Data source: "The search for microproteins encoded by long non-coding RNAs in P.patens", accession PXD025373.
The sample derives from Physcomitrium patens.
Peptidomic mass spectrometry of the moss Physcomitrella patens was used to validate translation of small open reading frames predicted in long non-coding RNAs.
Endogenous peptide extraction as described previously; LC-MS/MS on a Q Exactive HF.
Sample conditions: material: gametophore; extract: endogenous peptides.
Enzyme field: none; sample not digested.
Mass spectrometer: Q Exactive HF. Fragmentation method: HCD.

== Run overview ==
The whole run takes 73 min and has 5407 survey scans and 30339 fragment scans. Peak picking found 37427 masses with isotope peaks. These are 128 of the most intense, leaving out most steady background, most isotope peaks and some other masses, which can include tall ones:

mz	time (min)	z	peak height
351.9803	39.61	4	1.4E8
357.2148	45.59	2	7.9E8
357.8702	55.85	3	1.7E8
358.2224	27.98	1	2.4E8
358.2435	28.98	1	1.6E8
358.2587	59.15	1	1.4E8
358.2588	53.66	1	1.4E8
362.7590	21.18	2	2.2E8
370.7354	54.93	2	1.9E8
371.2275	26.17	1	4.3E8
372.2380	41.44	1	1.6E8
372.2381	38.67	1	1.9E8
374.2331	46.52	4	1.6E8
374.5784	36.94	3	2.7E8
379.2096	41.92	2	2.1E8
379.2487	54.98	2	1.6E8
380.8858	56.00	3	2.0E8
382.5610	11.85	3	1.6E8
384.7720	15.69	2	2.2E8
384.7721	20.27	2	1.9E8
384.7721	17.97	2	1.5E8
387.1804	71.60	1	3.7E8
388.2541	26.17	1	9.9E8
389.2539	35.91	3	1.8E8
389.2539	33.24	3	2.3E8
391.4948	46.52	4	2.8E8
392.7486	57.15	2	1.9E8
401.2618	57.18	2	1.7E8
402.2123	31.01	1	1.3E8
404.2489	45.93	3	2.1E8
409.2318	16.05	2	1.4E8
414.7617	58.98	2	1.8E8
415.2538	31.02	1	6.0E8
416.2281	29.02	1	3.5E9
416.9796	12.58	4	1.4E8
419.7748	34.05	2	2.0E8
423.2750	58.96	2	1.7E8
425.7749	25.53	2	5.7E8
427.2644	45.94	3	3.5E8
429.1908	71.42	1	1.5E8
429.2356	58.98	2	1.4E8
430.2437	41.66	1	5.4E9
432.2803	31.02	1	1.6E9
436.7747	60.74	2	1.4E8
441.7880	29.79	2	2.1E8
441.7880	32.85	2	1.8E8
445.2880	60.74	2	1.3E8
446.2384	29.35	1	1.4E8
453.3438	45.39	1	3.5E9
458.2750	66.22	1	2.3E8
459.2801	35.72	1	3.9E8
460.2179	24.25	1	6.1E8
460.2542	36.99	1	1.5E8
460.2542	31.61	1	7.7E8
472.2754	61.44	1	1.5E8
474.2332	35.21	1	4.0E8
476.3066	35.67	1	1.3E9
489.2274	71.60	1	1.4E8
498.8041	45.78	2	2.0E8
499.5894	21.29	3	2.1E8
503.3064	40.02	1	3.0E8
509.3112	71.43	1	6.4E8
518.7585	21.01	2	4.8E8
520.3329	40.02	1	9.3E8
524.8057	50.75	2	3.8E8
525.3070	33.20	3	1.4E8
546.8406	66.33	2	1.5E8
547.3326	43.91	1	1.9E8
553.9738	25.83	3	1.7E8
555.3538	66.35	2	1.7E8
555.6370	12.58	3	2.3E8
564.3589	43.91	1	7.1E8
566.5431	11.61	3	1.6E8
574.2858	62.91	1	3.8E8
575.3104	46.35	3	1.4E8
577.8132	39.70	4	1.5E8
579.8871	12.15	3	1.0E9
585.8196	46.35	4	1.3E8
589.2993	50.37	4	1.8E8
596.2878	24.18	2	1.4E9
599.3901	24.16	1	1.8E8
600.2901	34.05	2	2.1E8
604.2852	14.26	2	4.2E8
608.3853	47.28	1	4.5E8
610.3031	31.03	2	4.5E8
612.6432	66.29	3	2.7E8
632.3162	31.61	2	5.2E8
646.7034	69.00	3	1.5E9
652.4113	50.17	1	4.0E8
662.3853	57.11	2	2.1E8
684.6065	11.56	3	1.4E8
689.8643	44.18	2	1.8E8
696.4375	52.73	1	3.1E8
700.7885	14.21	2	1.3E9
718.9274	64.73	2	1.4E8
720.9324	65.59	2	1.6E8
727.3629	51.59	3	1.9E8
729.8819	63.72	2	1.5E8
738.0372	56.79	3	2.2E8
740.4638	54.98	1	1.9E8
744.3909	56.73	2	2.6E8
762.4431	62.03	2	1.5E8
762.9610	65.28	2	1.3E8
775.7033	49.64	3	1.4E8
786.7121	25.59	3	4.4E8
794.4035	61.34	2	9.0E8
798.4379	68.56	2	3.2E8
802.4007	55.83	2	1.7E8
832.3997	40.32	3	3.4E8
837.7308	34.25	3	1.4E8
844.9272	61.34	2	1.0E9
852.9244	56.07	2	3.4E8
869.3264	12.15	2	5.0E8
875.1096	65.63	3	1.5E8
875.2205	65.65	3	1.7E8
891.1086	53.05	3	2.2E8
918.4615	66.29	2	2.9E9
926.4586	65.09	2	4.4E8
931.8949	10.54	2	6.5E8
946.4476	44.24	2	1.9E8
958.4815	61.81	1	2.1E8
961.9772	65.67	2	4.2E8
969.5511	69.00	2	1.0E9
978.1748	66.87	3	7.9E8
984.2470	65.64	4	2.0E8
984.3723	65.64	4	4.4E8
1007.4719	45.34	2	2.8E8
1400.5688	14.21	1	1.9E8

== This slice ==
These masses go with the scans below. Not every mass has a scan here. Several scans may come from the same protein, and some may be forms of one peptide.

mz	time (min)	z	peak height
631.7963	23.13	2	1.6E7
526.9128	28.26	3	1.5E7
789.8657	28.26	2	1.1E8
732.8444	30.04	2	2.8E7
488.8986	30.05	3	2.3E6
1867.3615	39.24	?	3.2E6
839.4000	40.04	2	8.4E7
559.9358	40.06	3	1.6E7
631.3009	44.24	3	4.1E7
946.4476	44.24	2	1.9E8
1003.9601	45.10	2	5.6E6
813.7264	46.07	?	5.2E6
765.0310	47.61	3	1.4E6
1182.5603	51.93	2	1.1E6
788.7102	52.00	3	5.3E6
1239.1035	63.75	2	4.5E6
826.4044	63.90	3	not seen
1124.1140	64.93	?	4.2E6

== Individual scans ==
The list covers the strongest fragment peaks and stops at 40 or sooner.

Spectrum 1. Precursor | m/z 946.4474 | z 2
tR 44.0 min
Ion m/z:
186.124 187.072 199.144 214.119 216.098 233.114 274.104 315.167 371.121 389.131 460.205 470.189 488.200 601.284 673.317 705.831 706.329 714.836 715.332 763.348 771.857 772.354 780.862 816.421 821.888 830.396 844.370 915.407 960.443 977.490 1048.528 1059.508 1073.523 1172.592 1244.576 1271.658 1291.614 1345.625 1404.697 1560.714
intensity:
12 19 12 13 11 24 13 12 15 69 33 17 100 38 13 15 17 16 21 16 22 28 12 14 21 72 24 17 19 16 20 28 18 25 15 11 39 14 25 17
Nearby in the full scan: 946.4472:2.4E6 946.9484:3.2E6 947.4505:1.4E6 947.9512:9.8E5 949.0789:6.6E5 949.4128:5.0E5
Annotation: y2 +VD 233.114, y9 977.490, y10 +A 1048.528, y12 +NE 1291.614, y13 +I 1404.697, b2 +DA 187.072, b3 +S 274.104, b4 +D 389.131, b5 +V 488.200, b6 +I 601.284, b7 +N 715.332, b8 +E 844.370, b9 +A 915.407, b12 +KSN 1244.576, b13 +T 1345.625, b13 2+ 673.317, b15 +TN 1560.714, b15 2+ 780.862, b16 2+ +V 830.396, b4-H2O 371.121, b5-H2O 470.189, b14-H2O 2+ 714.836, b15-H2O 2+ 771.857, b15-NH3 2+ 772.354, b16-NH3 2+ 821.888, a5 460.205, int NV-CO 186.124, int VV 199.144, int NV 214.119, int NT 216.098, int TNV 315.167
Proposed peptide: DASDVINEAKSNTTNVVD (0.99)
Source protein: Uncharacterized protein (LOC112272658, A0A2K1IX92)

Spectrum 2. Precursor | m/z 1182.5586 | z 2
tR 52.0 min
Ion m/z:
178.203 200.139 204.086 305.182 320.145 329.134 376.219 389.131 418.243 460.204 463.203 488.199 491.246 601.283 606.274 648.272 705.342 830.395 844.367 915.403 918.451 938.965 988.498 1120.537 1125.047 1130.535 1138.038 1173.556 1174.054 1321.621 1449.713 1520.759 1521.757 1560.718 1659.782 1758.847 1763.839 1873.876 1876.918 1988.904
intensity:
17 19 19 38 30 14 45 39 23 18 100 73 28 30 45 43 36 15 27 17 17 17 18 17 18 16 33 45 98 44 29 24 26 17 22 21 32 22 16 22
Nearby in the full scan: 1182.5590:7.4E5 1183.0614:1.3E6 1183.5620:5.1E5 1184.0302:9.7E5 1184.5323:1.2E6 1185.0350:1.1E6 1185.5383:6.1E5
Relative to scan 1, the neutral mass is about 472.22 Da heavier. Shared peaks include scan 1's b4, b5, b6, b8, b9, b15 and b16 2+. Moved by the same mass: scan 1's y2 to 705.342 (y7 here), y9 to 1449.713 (y14 here), y10 to 1520.759 (y15 here), y12 to 1763.839 (y17 here), y13 to 1876.918 (y18 here).
Annotation: y3 +KSA 305.182, y4 +A 376.219, y5 +D 491.246, y6 +D 606.274, y7 +V 705.342, y9 +NV 918.451, y11 +TT 1120.537, y13 +SN 1321.621, y14 +K 1449.713, y15 +A 1520.759, y17 +NE 1763.839, y18 +I 1876.918, y18 2+ 938.965, y19 2+ +V 988.498, y22 2+ +ASD 1125.047, b4 389.131, b5 +V 488.199, b6 +I 601.283, b8 +NE 844.367, b9 +A 915.403, b11 +KS 1130.535, b15 1560.718, b16 +V 1659.782, b16 2+ 830.395, b17 +V 1758.847, b18 +D 1873.876, b19 +D 1988.904, b22 2+ +AKS 1138.038, a5 460.204, p-H2O 2+ 1173.556, p-NH3 2+ 1174.054, int AK 200.139, y15 isotope 1521.757
Proposed peptide: DASDVINEAKSNTTNVVDDAKSA (0.99)
Source protein: Uncharacterized protein (LOC112272658, A0A2K1IX92)

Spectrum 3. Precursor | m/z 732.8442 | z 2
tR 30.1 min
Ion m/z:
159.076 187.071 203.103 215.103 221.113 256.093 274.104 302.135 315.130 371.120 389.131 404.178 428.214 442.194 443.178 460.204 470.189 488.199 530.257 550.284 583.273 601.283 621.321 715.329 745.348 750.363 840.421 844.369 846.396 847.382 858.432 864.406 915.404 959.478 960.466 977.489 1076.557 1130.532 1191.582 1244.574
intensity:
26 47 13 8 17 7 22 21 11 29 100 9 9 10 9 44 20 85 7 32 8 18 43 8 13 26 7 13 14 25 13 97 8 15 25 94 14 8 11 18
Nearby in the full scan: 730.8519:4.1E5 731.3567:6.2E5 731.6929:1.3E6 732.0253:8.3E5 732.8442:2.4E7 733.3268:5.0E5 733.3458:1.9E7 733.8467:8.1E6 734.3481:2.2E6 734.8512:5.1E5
Compared with scan 1, the neutral mass is about 427.21 Da lighter. Recurring here: scan 1's b3, b4, b5, b6, b7, b8, b9 and b12. Moved by the same mass: scan 1's y9 to 550.284 (y5 here), y10 to 621.321 (y6 here), y12 to 864.406 (y8 here), y13 to 977.489 (y9 here).
Annotation: y2 +TT 221.113, y5 +KSN 550.284, y6 +A 621.321, y7 +E 750.363, y8 +N 864.406, y9 +I 977.489, y10 +V 1076.557, y11 +D 1191.582, b2 +DA 187.071, b3 +S 274.104, b4 +D 389.131, b5 +V 488.199, b6 +I 601.283, b7 +N 715.329, b8 +E 844.369, b9 +A 915.404, b11 +KS 1130.532, b12 +N 1244.574, y2-H2O 203.103, y4-H2O 404.178, y8-H2O 846.396, y8-NH3 847.382, y9-H2O 959.478, y9-NH3 960.466, b3-H2O 256.093, b4-H2O 371.120, b5-H2O 470.189, b6-H2O 583.273, a2 159.076, a5 460.204, int DV 215.103, int SDV 302.135, int NEA 315.130, int INEA 428.214
Proposed peptide: DASDVINEAKSNTT (0.99)
Source protein: Uncharacterized protein (LOC112272658, A0A2K1IX92)

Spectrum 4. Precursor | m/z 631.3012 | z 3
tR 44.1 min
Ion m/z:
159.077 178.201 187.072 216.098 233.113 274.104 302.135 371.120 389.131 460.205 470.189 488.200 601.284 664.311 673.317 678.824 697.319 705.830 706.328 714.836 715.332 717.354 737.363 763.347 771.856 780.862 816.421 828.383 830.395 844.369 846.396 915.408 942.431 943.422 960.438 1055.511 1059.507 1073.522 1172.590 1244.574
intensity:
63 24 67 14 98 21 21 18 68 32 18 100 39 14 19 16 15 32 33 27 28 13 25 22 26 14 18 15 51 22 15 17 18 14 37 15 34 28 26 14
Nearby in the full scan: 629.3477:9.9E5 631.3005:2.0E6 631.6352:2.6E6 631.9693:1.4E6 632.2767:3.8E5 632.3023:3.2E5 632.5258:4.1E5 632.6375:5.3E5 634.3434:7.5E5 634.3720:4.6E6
The same neutral mass as scan 1, in a different charge state and at about the same time. Recurring here: scan 1's b7, b8, b9, b12, b13 2+, b15 2+, b16 2+ and y2.
Annotation: y2 +VD 233.113, b2 +DA 187.072, b3 +S 274.104, b4 +D 389.131, b5 +V 488.200, b6 +I 601.284, b7 +N 715.332, b8 +E 844.369, b9 +A 915.408, b12 +KSN 1244.574, b13 2+ +T 673.317, b15 2+ +TN 780.862, b16 2+ +V 830.395, b4-H2O 371.120, b5-H2O 470.189, b7-H2O 697.319, b13-H2O 2+ 664.311, b14-H2O 2+ 714.836, b15-H2O 2+ 771.856, a2 159.077, a5 460.205, int NT 216.098, int SDV 302.135
Proposed peptide: DASDVINEAKSNTTNVVD (0.99)
Source protein: Uncharacterized protein (LOC112272658, A0A2K1IX92)

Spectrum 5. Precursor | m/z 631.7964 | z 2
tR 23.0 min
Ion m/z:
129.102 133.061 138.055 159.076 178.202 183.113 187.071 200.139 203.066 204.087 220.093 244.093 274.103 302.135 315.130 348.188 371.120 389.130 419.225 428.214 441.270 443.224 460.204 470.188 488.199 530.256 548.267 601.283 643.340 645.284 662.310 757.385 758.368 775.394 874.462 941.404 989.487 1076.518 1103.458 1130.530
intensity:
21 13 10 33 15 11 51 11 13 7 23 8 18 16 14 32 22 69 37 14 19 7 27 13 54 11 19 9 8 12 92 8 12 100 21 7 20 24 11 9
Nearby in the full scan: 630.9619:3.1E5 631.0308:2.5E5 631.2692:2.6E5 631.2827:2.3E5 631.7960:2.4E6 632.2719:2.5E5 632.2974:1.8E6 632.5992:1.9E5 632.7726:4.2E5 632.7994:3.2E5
Against scan 3, the neutral mass is about 202.10 Da lighter. The peaks in common include scan 3's b2, b3, b4, b5, b6 and b11. Shifted by that mass: scan 3's y5 to 348.188 (y3 here), y6 to 419.225 (y4 here), y7 to 548.267 (y5 here), y8 to 662.310 (y6 here), y9 to 775.394 (y7 here).
Annotation: y1 +N 133.061, y2 +S 220.093, y3 +K 348.188, y4 +A 419.225, y5 +E 548.267, y6 +N 662.310, y7 +I 775.394, y8 +V 874.462, y9 +D 989.487, y10 +S 1076.518, b2 +DA 187.071, b3 +S 274.103, b4 +D 389.130, b5 +V 488.199, b6 +I 601.283, b11 1130.530, y2-NH3 203.066, y5-H2O 530.256, y6-NH3 645.284, y7-H2O 757.385, y7-NH3 758.368, b4-H2O 371.120, b5-H2O 470.188, a2 159.076, a5 460.204, int AK 200.139, int NE 244.093, int SDV 302.135, int NEA 315.130, int INEA 428.214, int NEAK 443.224
Proposed peptide: DASDVINEAKSN (0.99)
Source protein: Uncharacterized protein (LOC112272658, A0A2K1IX92)

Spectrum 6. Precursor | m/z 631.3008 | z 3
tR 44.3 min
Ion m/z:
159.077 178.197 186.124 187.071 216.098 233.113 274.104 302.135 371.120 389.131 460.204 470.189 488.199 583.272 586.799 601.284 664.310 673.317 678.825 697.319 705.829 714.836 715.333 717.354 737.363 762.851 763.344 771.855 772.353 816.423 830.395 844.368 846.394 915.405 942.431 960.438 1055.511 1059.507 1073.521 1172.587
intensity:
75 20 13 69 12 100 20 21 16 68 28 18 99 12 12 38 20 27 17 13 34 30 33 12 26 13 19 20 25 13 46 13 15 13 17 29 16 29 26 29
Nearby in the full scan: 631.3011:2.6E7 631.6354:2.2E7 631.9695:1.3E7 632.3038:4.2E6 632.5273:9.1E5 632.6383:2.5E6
Same neutral mass as scan 1, at another charge and at about the same time. Recurring here: scan 1's b5, b6, b7, b8, b9, b13 2+, b16 2+ and y2.
Annotation: y2 +VD 233.113, b2 +DA 187.071, b3 +S 274.104, b4 +D 389.131, b5 +V 488.199, b6 +I 601.284, b7 +N 715.333, b8 +E 844.368, b9 +A 915.405, b13 2+ 673.317, b16 2+ +TNV 830.395, b4-H2O 371.120, b5-H2O 470.189, b6-H2O 583.272, b7-H2O 697.319, b13-H2O 2+ 664.310, b14-H2O 2+ 714.836, b15-H2O 2+ 771.855, b15-NH3 2+ 772.353, a2 159.077, a5 460.204, int NT 216.098, int SDV 302.135
Proposed peptide: DASDVINEAKSNTTNVVD (0.99)
Source protein: Uncharacterized protein (LOC112272658, A0A2K1IX92)

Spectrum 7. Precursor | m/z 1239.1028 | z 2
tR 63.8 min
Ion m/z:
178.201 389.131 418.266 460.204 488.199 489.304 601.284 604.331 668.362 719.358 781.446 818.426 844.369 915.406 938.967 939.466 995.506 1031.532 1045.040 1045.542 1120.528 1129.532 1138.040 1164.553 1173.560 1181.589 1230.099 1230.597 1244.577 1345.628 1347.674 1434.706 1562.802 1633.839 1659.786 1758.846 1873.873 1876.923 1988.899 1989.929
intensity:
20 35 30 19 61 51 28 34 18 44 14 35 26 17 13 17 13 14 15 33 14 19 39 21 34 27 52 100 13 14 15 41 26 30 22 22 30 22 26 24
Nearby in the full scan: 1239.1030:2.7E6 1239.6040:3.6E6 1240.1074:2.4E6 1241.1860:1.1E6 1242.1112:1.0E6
Compared with scan 2, this peptide measures about 113.09 Da heavier. Recurring here: scan 2's b6, b8, b9, b16, b17, b18, b19 and b22 2+. Shifted by that mass: that scan's y3 to 418.266 (y4 here), y4 to 489.304 (y5 here), y5 to 604.331 (y6 here), y6 to 719.358 (y7 here), y7 to 818.426 (y8 here).
Annotation: y4 418.266, y5 +A 489.304, y6 +D 604.331, y7 +D 719.358, y8 +V 818.426, y10 +NV 1031.532, y13 +NTT 1347.674, y14 +S 1434.706, y15 +K 1562.802, y16 +A 1633.839, y18 +NE 1876.923, y18 2+ 938.967, y19 2+ +I 995.506, y20 2+ +V 1045.040, y23 2+ +ASD 1181.589, b4 389.131, b5 +V 488.199, b6 +I 601.284, b8 +NE 844.369, b9 +A 915.406, b12 +KSN 1244.577, b13 +T 1345.628, b16 +TNV 1659.786, b17 +V 1758.846, b18 +D 1873.873, b19 +D 1988.899, b22 2+ +AKS 1138.040, b23 2+ +A 1173.560, b22-NH3 2+ 1129.532, b23-H2O 2+ 1164.553, a5 460.204, p-H2O 2+ 1230.099, p-NH3 2+ 1230.597, y18 2+ isotope 939.466, y20 2+ isotope 1045.542
Proposed peptide: DASDVINEAKSNTTNVVDDAKSAL (0.99)
Source protein: Uncharacterized protein (LOC112272658, A0A2K1IX92)

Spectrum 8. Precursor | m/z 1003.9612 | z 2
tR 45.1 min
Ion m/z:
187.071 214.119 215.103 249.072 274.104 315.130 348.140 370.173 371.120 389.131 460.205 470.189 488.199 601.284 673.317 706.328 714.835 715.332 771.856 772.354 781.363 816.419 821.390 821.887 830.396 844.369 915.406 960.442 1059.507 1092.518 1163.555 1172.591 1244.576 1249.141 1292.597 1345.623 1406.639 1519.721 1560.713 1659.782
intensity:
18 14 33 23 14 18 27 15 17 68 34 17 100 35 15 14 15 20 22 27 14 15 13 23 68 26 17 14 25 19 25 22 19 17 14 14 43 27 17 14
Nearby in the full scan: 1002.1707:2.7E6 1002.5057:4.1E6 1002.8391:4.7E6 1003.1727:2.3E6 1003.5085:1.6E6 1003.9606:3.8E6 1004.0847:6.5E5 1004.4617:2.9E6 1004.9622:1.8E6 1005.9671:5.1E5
Compared with scan 4, this peptide measures about 115.03 Da heavier. The peaks in common include that scan's b5, b6, b7, b8, b9, b12, b13 2+ and b16 2+. Shifted by that mass: scan 4's y2 to 348.140 (y3 here).
Annotation: y2 +DD 249.072, y3 +V 348.140, y10 1092.518, y11 +A 1163.555, y12 +E 1292.597, y13 +N 1406.639, y14 +I 1519.721, b2 +DA 187.071, b3 +S 274.104, b4 +D 389.131, b5 +V 488.199, b6 +I 601.284, b7 +N 715.332, b8 +E 844.369, b9 +A 915.406, b12 +KSN 1244.576, b13 +T 1345.623, b13 2+ 673.317, b15 +TN 1560.713, b16 +V 1659.782, b16 2+ 830.396, b4-H2O 371.120, b5-H2O 470.189, b14-H2O 2+ 714.835, b15-H2O 2+ 771.856, b15-NH3 2+ 772.354, b16-H2O 2+ 821.390, b16-NH3 2+ 821.887, a5 460.205, int NV 214.119, int DV 215.103, int NEA 315.130
Proposed peptide: DASDVINEAKSNTTNVVDD (0.99)
Source protein: Uncharacterized protein (LOC112272658, A0A2K1IX92)

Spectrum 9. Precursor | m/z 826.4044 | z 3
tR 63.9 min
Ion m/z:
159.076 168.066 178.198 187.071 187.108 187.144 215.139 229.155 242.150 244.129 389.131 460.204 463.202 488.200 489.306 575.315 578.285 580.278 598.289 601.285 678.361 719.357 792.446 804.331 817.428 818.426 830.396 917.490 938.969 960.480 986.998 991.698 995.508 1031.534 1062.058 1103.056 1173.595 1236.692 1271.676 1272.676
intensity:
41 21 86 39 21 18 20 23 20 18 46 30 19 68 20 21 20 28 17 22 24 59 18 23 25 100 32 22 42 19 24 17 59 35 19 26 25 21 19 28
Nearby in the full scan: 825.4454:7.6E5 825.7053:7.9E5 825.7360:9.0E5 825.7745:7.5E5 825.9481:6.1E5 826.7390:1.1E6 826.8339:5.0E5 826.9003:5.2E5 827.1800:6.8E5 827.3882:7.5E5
The same neutral mass as scan 7, at another charge and at about the same time. The peaks in common include scan 7's b5, b6, y5, y7, y8, y10, y18 2+ and y19 2+.
Annotation: y5 489.306, y7 +DD 719.357, y8 +V 818.426, y9 +V 917.490, y10 +N 1031.534, y16 2+ 817.428, y18 2+ +NE 938.969, y19 2+ +I 995.508, b2 +DA 187.071, b4 +SD 389.131, b5 +V 488.200, b6 +I 601.285, b16 2+ 830.396, y19-NH3 2+ 986.998, a2 159.076, a5 460.204
Proposed peptide: DASDVINEAKSNTTNVVDDAKSAL (0.90)
Source protein: Uncharacterized protein (LOC112272658, A0A2K1IX92)

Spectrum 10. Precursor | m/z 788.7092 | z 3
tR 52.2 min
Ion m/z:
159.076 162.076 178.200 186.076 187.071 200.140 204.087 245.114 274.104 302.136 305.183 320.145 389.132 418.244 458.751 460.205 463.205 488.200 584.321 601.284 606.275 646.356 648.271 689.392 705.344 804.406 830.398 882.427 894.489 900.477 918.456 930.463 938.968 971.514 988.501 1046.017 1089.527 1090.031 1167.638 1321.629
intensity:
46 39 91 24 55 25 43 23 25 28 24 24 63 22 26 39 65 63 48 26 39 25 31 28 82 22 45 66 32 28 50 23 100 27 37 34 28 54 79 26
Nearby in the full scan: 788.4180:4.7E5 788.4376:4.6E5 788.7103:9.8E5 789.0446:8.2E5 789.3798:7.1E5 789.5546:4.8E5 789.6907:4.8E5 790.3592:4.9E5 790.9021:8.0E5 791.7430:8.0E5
The same neutral mass as scan 2, in a different charge state and at about the same time. Recurring here: scan 2's b16 2+, y3, y6, y7, y9, y13, y18 2+ and y19 2+.
Annotation: y3 +KSA 305.183, y6 +DDA 606.275, y7 +V 705.344, y8 +V 804.406, y9 +N 918.456, y13 1321.629, y17 2+ 882.427, y18 2+ +I 938.968, y19 2+ +V 988.501, y20 2+ +D 1046.017, y21 2+ +S 1089.527, b2 +DA 187.071, b3 +S 274.104, b4 +D 389.132, b5 +V 488.200, b6 +I 601.284, b16 2+ 830.398, y18-NH3 2+ 930.463, a2 159.076, a5 460.205, int AK 200.140, int SDV 302.136, y21 2+ isotope 1090.031
Proposed peptide: DASDVINEAKSNTTNVVDDAKSA (0.99)
Source protein: Uncharacterized protein (LOC112272658, A0A2K1IX92)

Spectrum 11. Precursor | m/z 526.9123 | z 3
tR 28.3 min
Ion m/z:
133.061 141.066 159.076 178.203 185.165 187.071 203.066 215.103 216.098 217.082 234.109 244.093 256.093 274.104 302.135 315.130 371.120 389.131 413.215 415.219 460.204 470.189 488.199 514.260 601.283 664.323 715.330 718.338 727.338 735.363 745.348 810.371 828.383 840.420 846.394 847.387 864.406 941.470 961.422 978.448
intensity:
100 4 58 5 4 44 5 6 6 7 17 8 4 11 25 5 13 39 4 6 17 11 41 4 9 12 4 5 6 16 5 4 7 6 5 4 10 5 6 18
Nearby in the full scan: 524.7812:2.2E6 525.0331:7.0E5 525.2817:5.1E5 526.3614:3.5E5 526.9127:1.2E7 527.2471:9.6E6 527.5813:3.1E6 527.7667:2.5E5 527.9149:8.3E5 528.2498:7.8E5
Relative to scan 3, the neutral mass is about 114.04 Da heavier. Recurring here: scan 3's b2, b3, b4, b5, b6 and b7. Shifted by that mass: scan 3's y5 to 664.323 (y6 here), y6 to 735.363 (y7 here), y7 to 864.406 (y8 here), y8 to 978.448 (y9 here).
Annotation: y1 +N 133.061, y2 +T 234.109, y6 664.323, y7 +A 735.363, y8 +E 864.406, y9 +N 978.448, b2 +DA 187.071, b3 +S 274.104, b4 +D 389.131, b5 +V 488.199, b6 +I 601.283, b7 +N 715.330, y2-H2O 216.098, y2-NH3 217.082, y7-NH3 718.338, y8-H2O 846.394, y8-NH3 847.387, y9-NH3 961.422, b3-H2O 256.093, b4-H2O 371.120, b5-H2O 470.189, a2 159.076, a5 460.204, int SD 203.066, int DV 215.103, int NE 244.093, int SDV 302.135, int NEA 315.130, int SDVI 415.219
Proposed peptide: DASDVINEAKSNTTN (0.99)
Source protein: Uncharacterized protein (LOC112272658, A0A2K1IX92)

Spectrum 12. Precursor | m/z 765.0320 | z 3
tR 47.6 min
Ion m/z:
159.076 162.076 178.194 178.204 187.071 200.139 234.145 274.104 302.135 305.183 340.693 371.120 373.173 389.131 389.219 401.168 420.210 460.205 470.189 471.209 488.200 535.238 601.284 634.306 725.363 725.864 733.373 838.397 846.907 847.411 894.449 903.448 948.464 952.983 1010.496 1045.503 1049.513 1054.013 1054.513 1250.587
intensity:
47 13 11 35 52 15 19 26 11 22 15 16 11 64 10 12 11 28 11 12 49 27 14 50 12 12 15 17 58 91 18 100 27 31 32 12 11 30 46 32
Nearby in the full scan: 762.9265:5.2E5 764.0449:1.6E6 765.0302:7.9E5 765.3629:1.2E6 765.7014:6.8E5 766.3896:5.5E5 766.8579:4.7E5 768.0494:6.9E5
Compared with scan 2, this peptide measures about 71.03 Da lighter. Recurring here: that scan's b4, b5 and b6. Shifted by that mass: that scan's y4 to 305.183 (y3 here), y5 to 420.210 (y4 here), y6 to 535.238 (y5 here), y7 to 634.306 (y6 here), y9 to 847.411 (y8 here).
Annotation: y2 +KS 234.145, y3 +A 305.183, y4 +D 420.210, y5 +D 535.238, y6 +V 634.306, y7 +V 733.373, y8 +N 847.411, y9 +T 948.464, y10 +T 1049.513, y12 +SN 1250.587, y14 2+ +AK 725.363, y16 2+ +NE 846.907, y17 2+ +I 903.448, y18 2+ +V 952.983, y19 2+ +D 1010.496, y20 2+ +S 1054.013, b2 +DA 187.071, b3 +S 274.104, b4 +D 389.131, b5 +V 488.200, b6 +I 601.284, y16-NH3 2+ 838.397, y17-H2O 2+ 894.449, y20-NH3 2+ 1045.503, b4-H2O 371.120, b5-H2O 470.189, a2 159.076, a5 460.205, int AK 200.139, int SDV 302.135, int ASDV 373.173, int VDDA 401.168, y14 2+ isotope 725.864, y20 2+ isotope 1054.513
Proposed peptide: DASDVINEAKSNTTNVVDDAKS (0.99)
Source protein: Uncharacterized protein (LOC112272658, A0A2K1IX92)

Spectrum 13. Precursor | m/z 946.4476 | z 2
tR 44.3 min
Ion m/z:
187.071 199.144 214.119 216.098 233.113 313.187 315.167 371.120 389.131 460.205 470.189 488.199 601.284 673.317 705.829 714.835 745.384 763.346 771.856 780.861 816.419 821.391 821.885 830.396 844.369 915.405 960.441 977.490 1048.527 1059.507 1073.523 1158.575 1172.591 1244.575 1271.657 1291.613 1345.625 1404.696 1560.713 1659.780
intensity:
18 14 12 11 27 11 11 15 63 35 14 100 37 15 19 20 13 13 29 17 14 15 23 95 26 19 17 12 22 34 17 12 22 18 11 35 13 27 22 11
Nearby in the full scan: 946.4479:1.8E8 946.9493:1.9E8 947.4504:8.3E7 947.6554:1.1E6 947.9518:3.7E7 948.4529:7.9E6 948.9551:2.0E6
The same neutral mass as scan 6, at another charge and at about the same time. Shared peaks include scan 6's b4, b5, b6, b8, b9, b13 2+, b16 2+ and y2.
Annotation: y2 +VD 233.113, y9 977.490, y10 +A 1048.527, y12 +NE 1291.613, y13 +I 1404.696, b2 +DA 187.071, b4 +SD 389.131, b5 +V 488.199, b6 +I 601.284, b8 +NE 844.369, b9 +A 915.405, b12 +KSN 1244.575, b13 +T 1345.625, b13 2+ 673.317, b15 +TN 1560.713, b15 2+ 780.861, b16 +V 1659.780, b16 2+ 830.396, b4-H2O 371.120, b5-H2O 470.189, b14-H2O 2+ 714.835, b15-H2O 2+ 771.856, b16-H2O 2+ 821.391, b16-NH3 2+ 821.885, a5 460.205, int VV 199.144, int NV 214.119, int NT 216.098, int NVV 313.187, int TNV 315.167
Proposed peptide: DASDVINEAKSNTTNVVD (0.99)
Source protein: Uncharacterized protein (LOC112272658, A0A2K1IX92)

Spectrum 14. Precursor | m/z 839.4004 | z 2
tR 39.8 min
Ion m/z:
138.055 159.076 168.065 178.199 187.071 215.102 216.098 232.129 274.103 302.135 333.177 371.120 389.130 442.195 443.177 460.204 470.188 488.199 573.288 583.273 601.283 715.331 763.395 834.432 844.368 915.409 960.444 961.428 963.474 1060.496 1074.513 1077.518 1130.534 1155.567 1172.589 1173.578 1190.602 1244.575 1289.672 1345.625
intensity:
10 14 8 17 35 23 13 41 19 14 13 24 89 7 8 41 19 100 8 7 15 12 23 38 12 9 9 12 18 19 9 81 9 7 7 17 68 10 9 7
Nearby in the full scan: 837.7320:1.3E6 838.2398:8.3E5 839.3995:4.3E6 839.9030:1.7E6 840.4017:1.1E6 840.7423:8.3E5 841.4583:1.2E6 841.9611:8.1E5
Against scan 11, this peptide measures about 99.07 Da heavier. Shared peaks include scan 11's b2, b3, b4, b5, b6 and b7. Shifted by that mass: that scan's y1 to 232.129 (y2 here), y2 to 333.177 (y3 here), y6 to 763.395 (y7 here), y7 to 834.432 (y8 here), y8 to 963.474 (y9 here).
Annotation: y2 +NV 232.129, y3 +T 333.177, y7 763.395, y8 +A 834.432, y9 +E 963.474, y10 +N 1077.518, y11 +I 1190.602, y12 +V 1289.672, b2 +DA 187.071, b3 +S 274.103, b4 +D 389.130, b5 +V 488.199, b6 +I 601.283, b7 +N 715.331, b8 +E 844.368, b9 +A 915.409, b11 +KS 1130.534, b12 +N 1244.575, b13 +T 1345.625, y2-NH3 215.102, y10-NH3 1060.496, y11-H2O 1172.589, y11-NH3 1173.578, b4-H2O 371.120, b5-H2O 470.188, b6-H2O 583.273, a2 159.076, a5 460.204, a6 573.288, int NT 216.098, int SDV 302.135
Proposed peptide: DASDVINEAKSNTTNV (0.99)
Source protein: Uncharacterized protein (LOC112272658, A0A2K1IX92)

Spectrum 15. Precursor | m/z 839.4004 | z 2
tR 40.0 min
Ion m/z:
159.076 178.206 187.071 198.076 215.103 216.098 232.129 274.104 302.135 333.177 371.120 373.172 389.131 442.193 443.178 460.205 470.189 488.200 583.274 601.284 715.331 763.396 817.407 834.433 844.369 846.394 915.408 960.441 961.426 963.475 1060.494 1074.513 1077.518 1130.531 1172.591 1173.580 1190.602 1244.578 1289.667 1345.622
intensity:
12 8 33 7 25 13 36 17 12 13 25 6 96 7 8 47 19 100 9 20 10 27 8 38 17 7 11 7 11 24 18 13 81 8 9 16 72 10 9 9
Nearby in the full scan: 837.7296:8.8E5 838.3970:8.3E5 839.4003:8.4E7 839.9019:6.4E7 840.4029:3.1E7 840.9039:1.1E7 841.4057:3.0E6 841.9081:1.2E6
The same precursor as scan 14 and at about the same time. Shared peaks include scan 14's y2, y3, y7, y8, y9, y10, y11 and y12.
Annotation: y2 +NV 232.129, y3 +T 333.177, y7 763.396, y8 +A 834.433, y9 +E 963.475, y10 +N 1077.518, y11 +I 1190.602, y12 +V 1289.667, b2 +DA 187.071, b3 +S 274.104, b4 +D 389.131, b5 +V 488.200, b6 +I 601.284, b7 +N 715.331, b8 +E 844.369, b9 +A 915.408, b11 +KS 1130.531, b12 +N 1244.578, b13 +T 1345.622, y2-NH3 215.103, y8-NH3 817.407, y10-NH3 1060.494, y11-H2O 1172.591, y11-NH3 1173.580, b4-H2O 371.120, b5-H2O 470.189, b6-H2O 583.274, a2 159.076, a5 460.205, int NT 216.098, int SDV 302.135, int ASDV 373.172
Proposed peptide: DASDVINEAKSNTTNV (0.99)
Source protein: Uncharacterized protein (LOC112272658, A0A2K1IX92)

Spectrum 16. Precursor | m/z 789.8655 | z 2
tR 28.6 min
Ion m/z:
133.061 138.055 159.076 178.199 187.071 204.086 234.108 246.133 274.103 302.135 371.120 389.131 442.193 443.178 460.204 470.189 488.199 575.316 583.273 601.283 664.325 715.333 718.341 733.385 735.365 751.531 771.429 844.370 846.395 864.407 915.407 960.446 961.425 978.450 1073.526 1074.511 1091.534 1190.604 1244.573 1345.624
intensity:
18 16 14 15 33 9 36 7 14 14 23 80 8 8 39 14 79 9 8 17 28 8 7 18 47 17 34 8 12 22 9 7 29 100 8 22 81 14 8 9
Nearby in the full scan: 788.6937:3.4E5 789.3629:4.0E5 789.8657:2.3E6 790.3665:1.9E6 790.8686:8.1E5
Same neutral mass as scan 11, in a different charge state and at about the same time. The peaks in common include that scan's b6, b7, y1, y2, y6, y7, y8 and y9.
Annotation: y1 +N 133.061, y2 +T 234.108, y6 664.325, y7 +A 735.365, y8 +E 864.407, y9 +N 978.450, y10 +I 1091.534, y11 +V 1190.604, b2 +DA 187.071, b3 +S 274.103, b4 +D 389.131, b5 +V 488.199, b6 +I 601.283, b7 +N 715.333, b8 +E 844.370, b9 +A 915.407, b12 +KSN 1244.573, b13 +T 1345.624, y7-NH3 718.341, y8-H2O 846.395, y9-H2O 960.446, y9-NH3 961.425, y10-H2O 1073.526, y10-NH3 1074.511, b4-H2O 371.120, b5-H2O 470.189, b6-H2O 583.273, a2 159.076, a5 460.204, int SDV 302.135
Proposed peptide: DASDVINEAKSNTTN (0.99)
Source protein: Uncharacterized protein (LOC112272658, A0A2K1IX92)

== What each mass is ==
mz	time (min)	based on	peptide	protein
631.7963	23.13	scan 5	DASDVINEAKSN	Uncharacterized protein (A0A2K1IX92)
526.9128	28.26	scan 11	DASDVINEAKSNTTN	Uncharacterized protein (A0A2K1IX92)
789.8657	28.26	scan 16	DASDVINEAKSNTTN	Uncharacterized protein (A0A2K1IX92)
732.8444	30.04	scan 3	DASDVINEAKSNTT	Uncharacterized protein (A0A2K1IX92)
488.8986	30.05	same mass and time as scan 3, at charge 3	DASDVINEAKSNTT	Uncharacterized protein (A0A2K1IX92)
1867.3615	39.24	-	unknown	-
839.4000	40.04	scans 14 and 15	DASDVINEAKSNTTNV	Uncharacterized protein (A0A2K1IX92)
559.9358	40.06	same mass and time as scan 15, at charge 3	DASDVINEAKSNTTNV	Uncharacterized protein (A0A2K1IX92)
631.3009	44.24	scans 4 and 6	DASDVINEAKSNTTNVVD	Uncharacterized protein (A0A2K1IX92)
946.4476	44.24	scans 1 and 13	DASDVINEAKSNTTNVVD	Uncharacterized protein (A0A2K1IX92)
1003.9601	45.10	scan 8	DASDVINEAKSNTTNVVDD	Uncharacterized protein (A0A2K1IX92)
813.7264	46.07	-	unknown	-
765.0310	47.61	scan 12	DASDVINEAKSNTTNVVDDAKS	Uncharacterized protein (A0A2K1IX92)
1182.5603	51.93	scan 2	DASDVINEAKSNTTNVVDDAKSA	Uncharacterized protein (A0A2K1IX92)
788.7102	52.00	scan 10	DASDVINEAKSNTTNVVDDAKSA	Uncharacterized protein (A0A2K1IX92)
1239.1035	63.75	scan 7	DASDVINEAKSNTTNVVDDAKSAL	Uncharacterized protein (A0A2K1IX92)
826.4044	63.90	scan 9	DASDVINEAKSNTTNVVDDAKSAL	Uncharacterized protein (A0A2K1IX92)
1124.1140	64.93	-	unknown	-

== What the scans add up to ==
- Scans 1, 2, 3, 4, 5, 6, 7, 8, 9, 10, 11, 12, 13, 14, 15 and 16: 9 peptides of Uncharacterized protein (LOC112272658, A0A2K1IX92). These scans cover residues 201-224 of its 278 residues.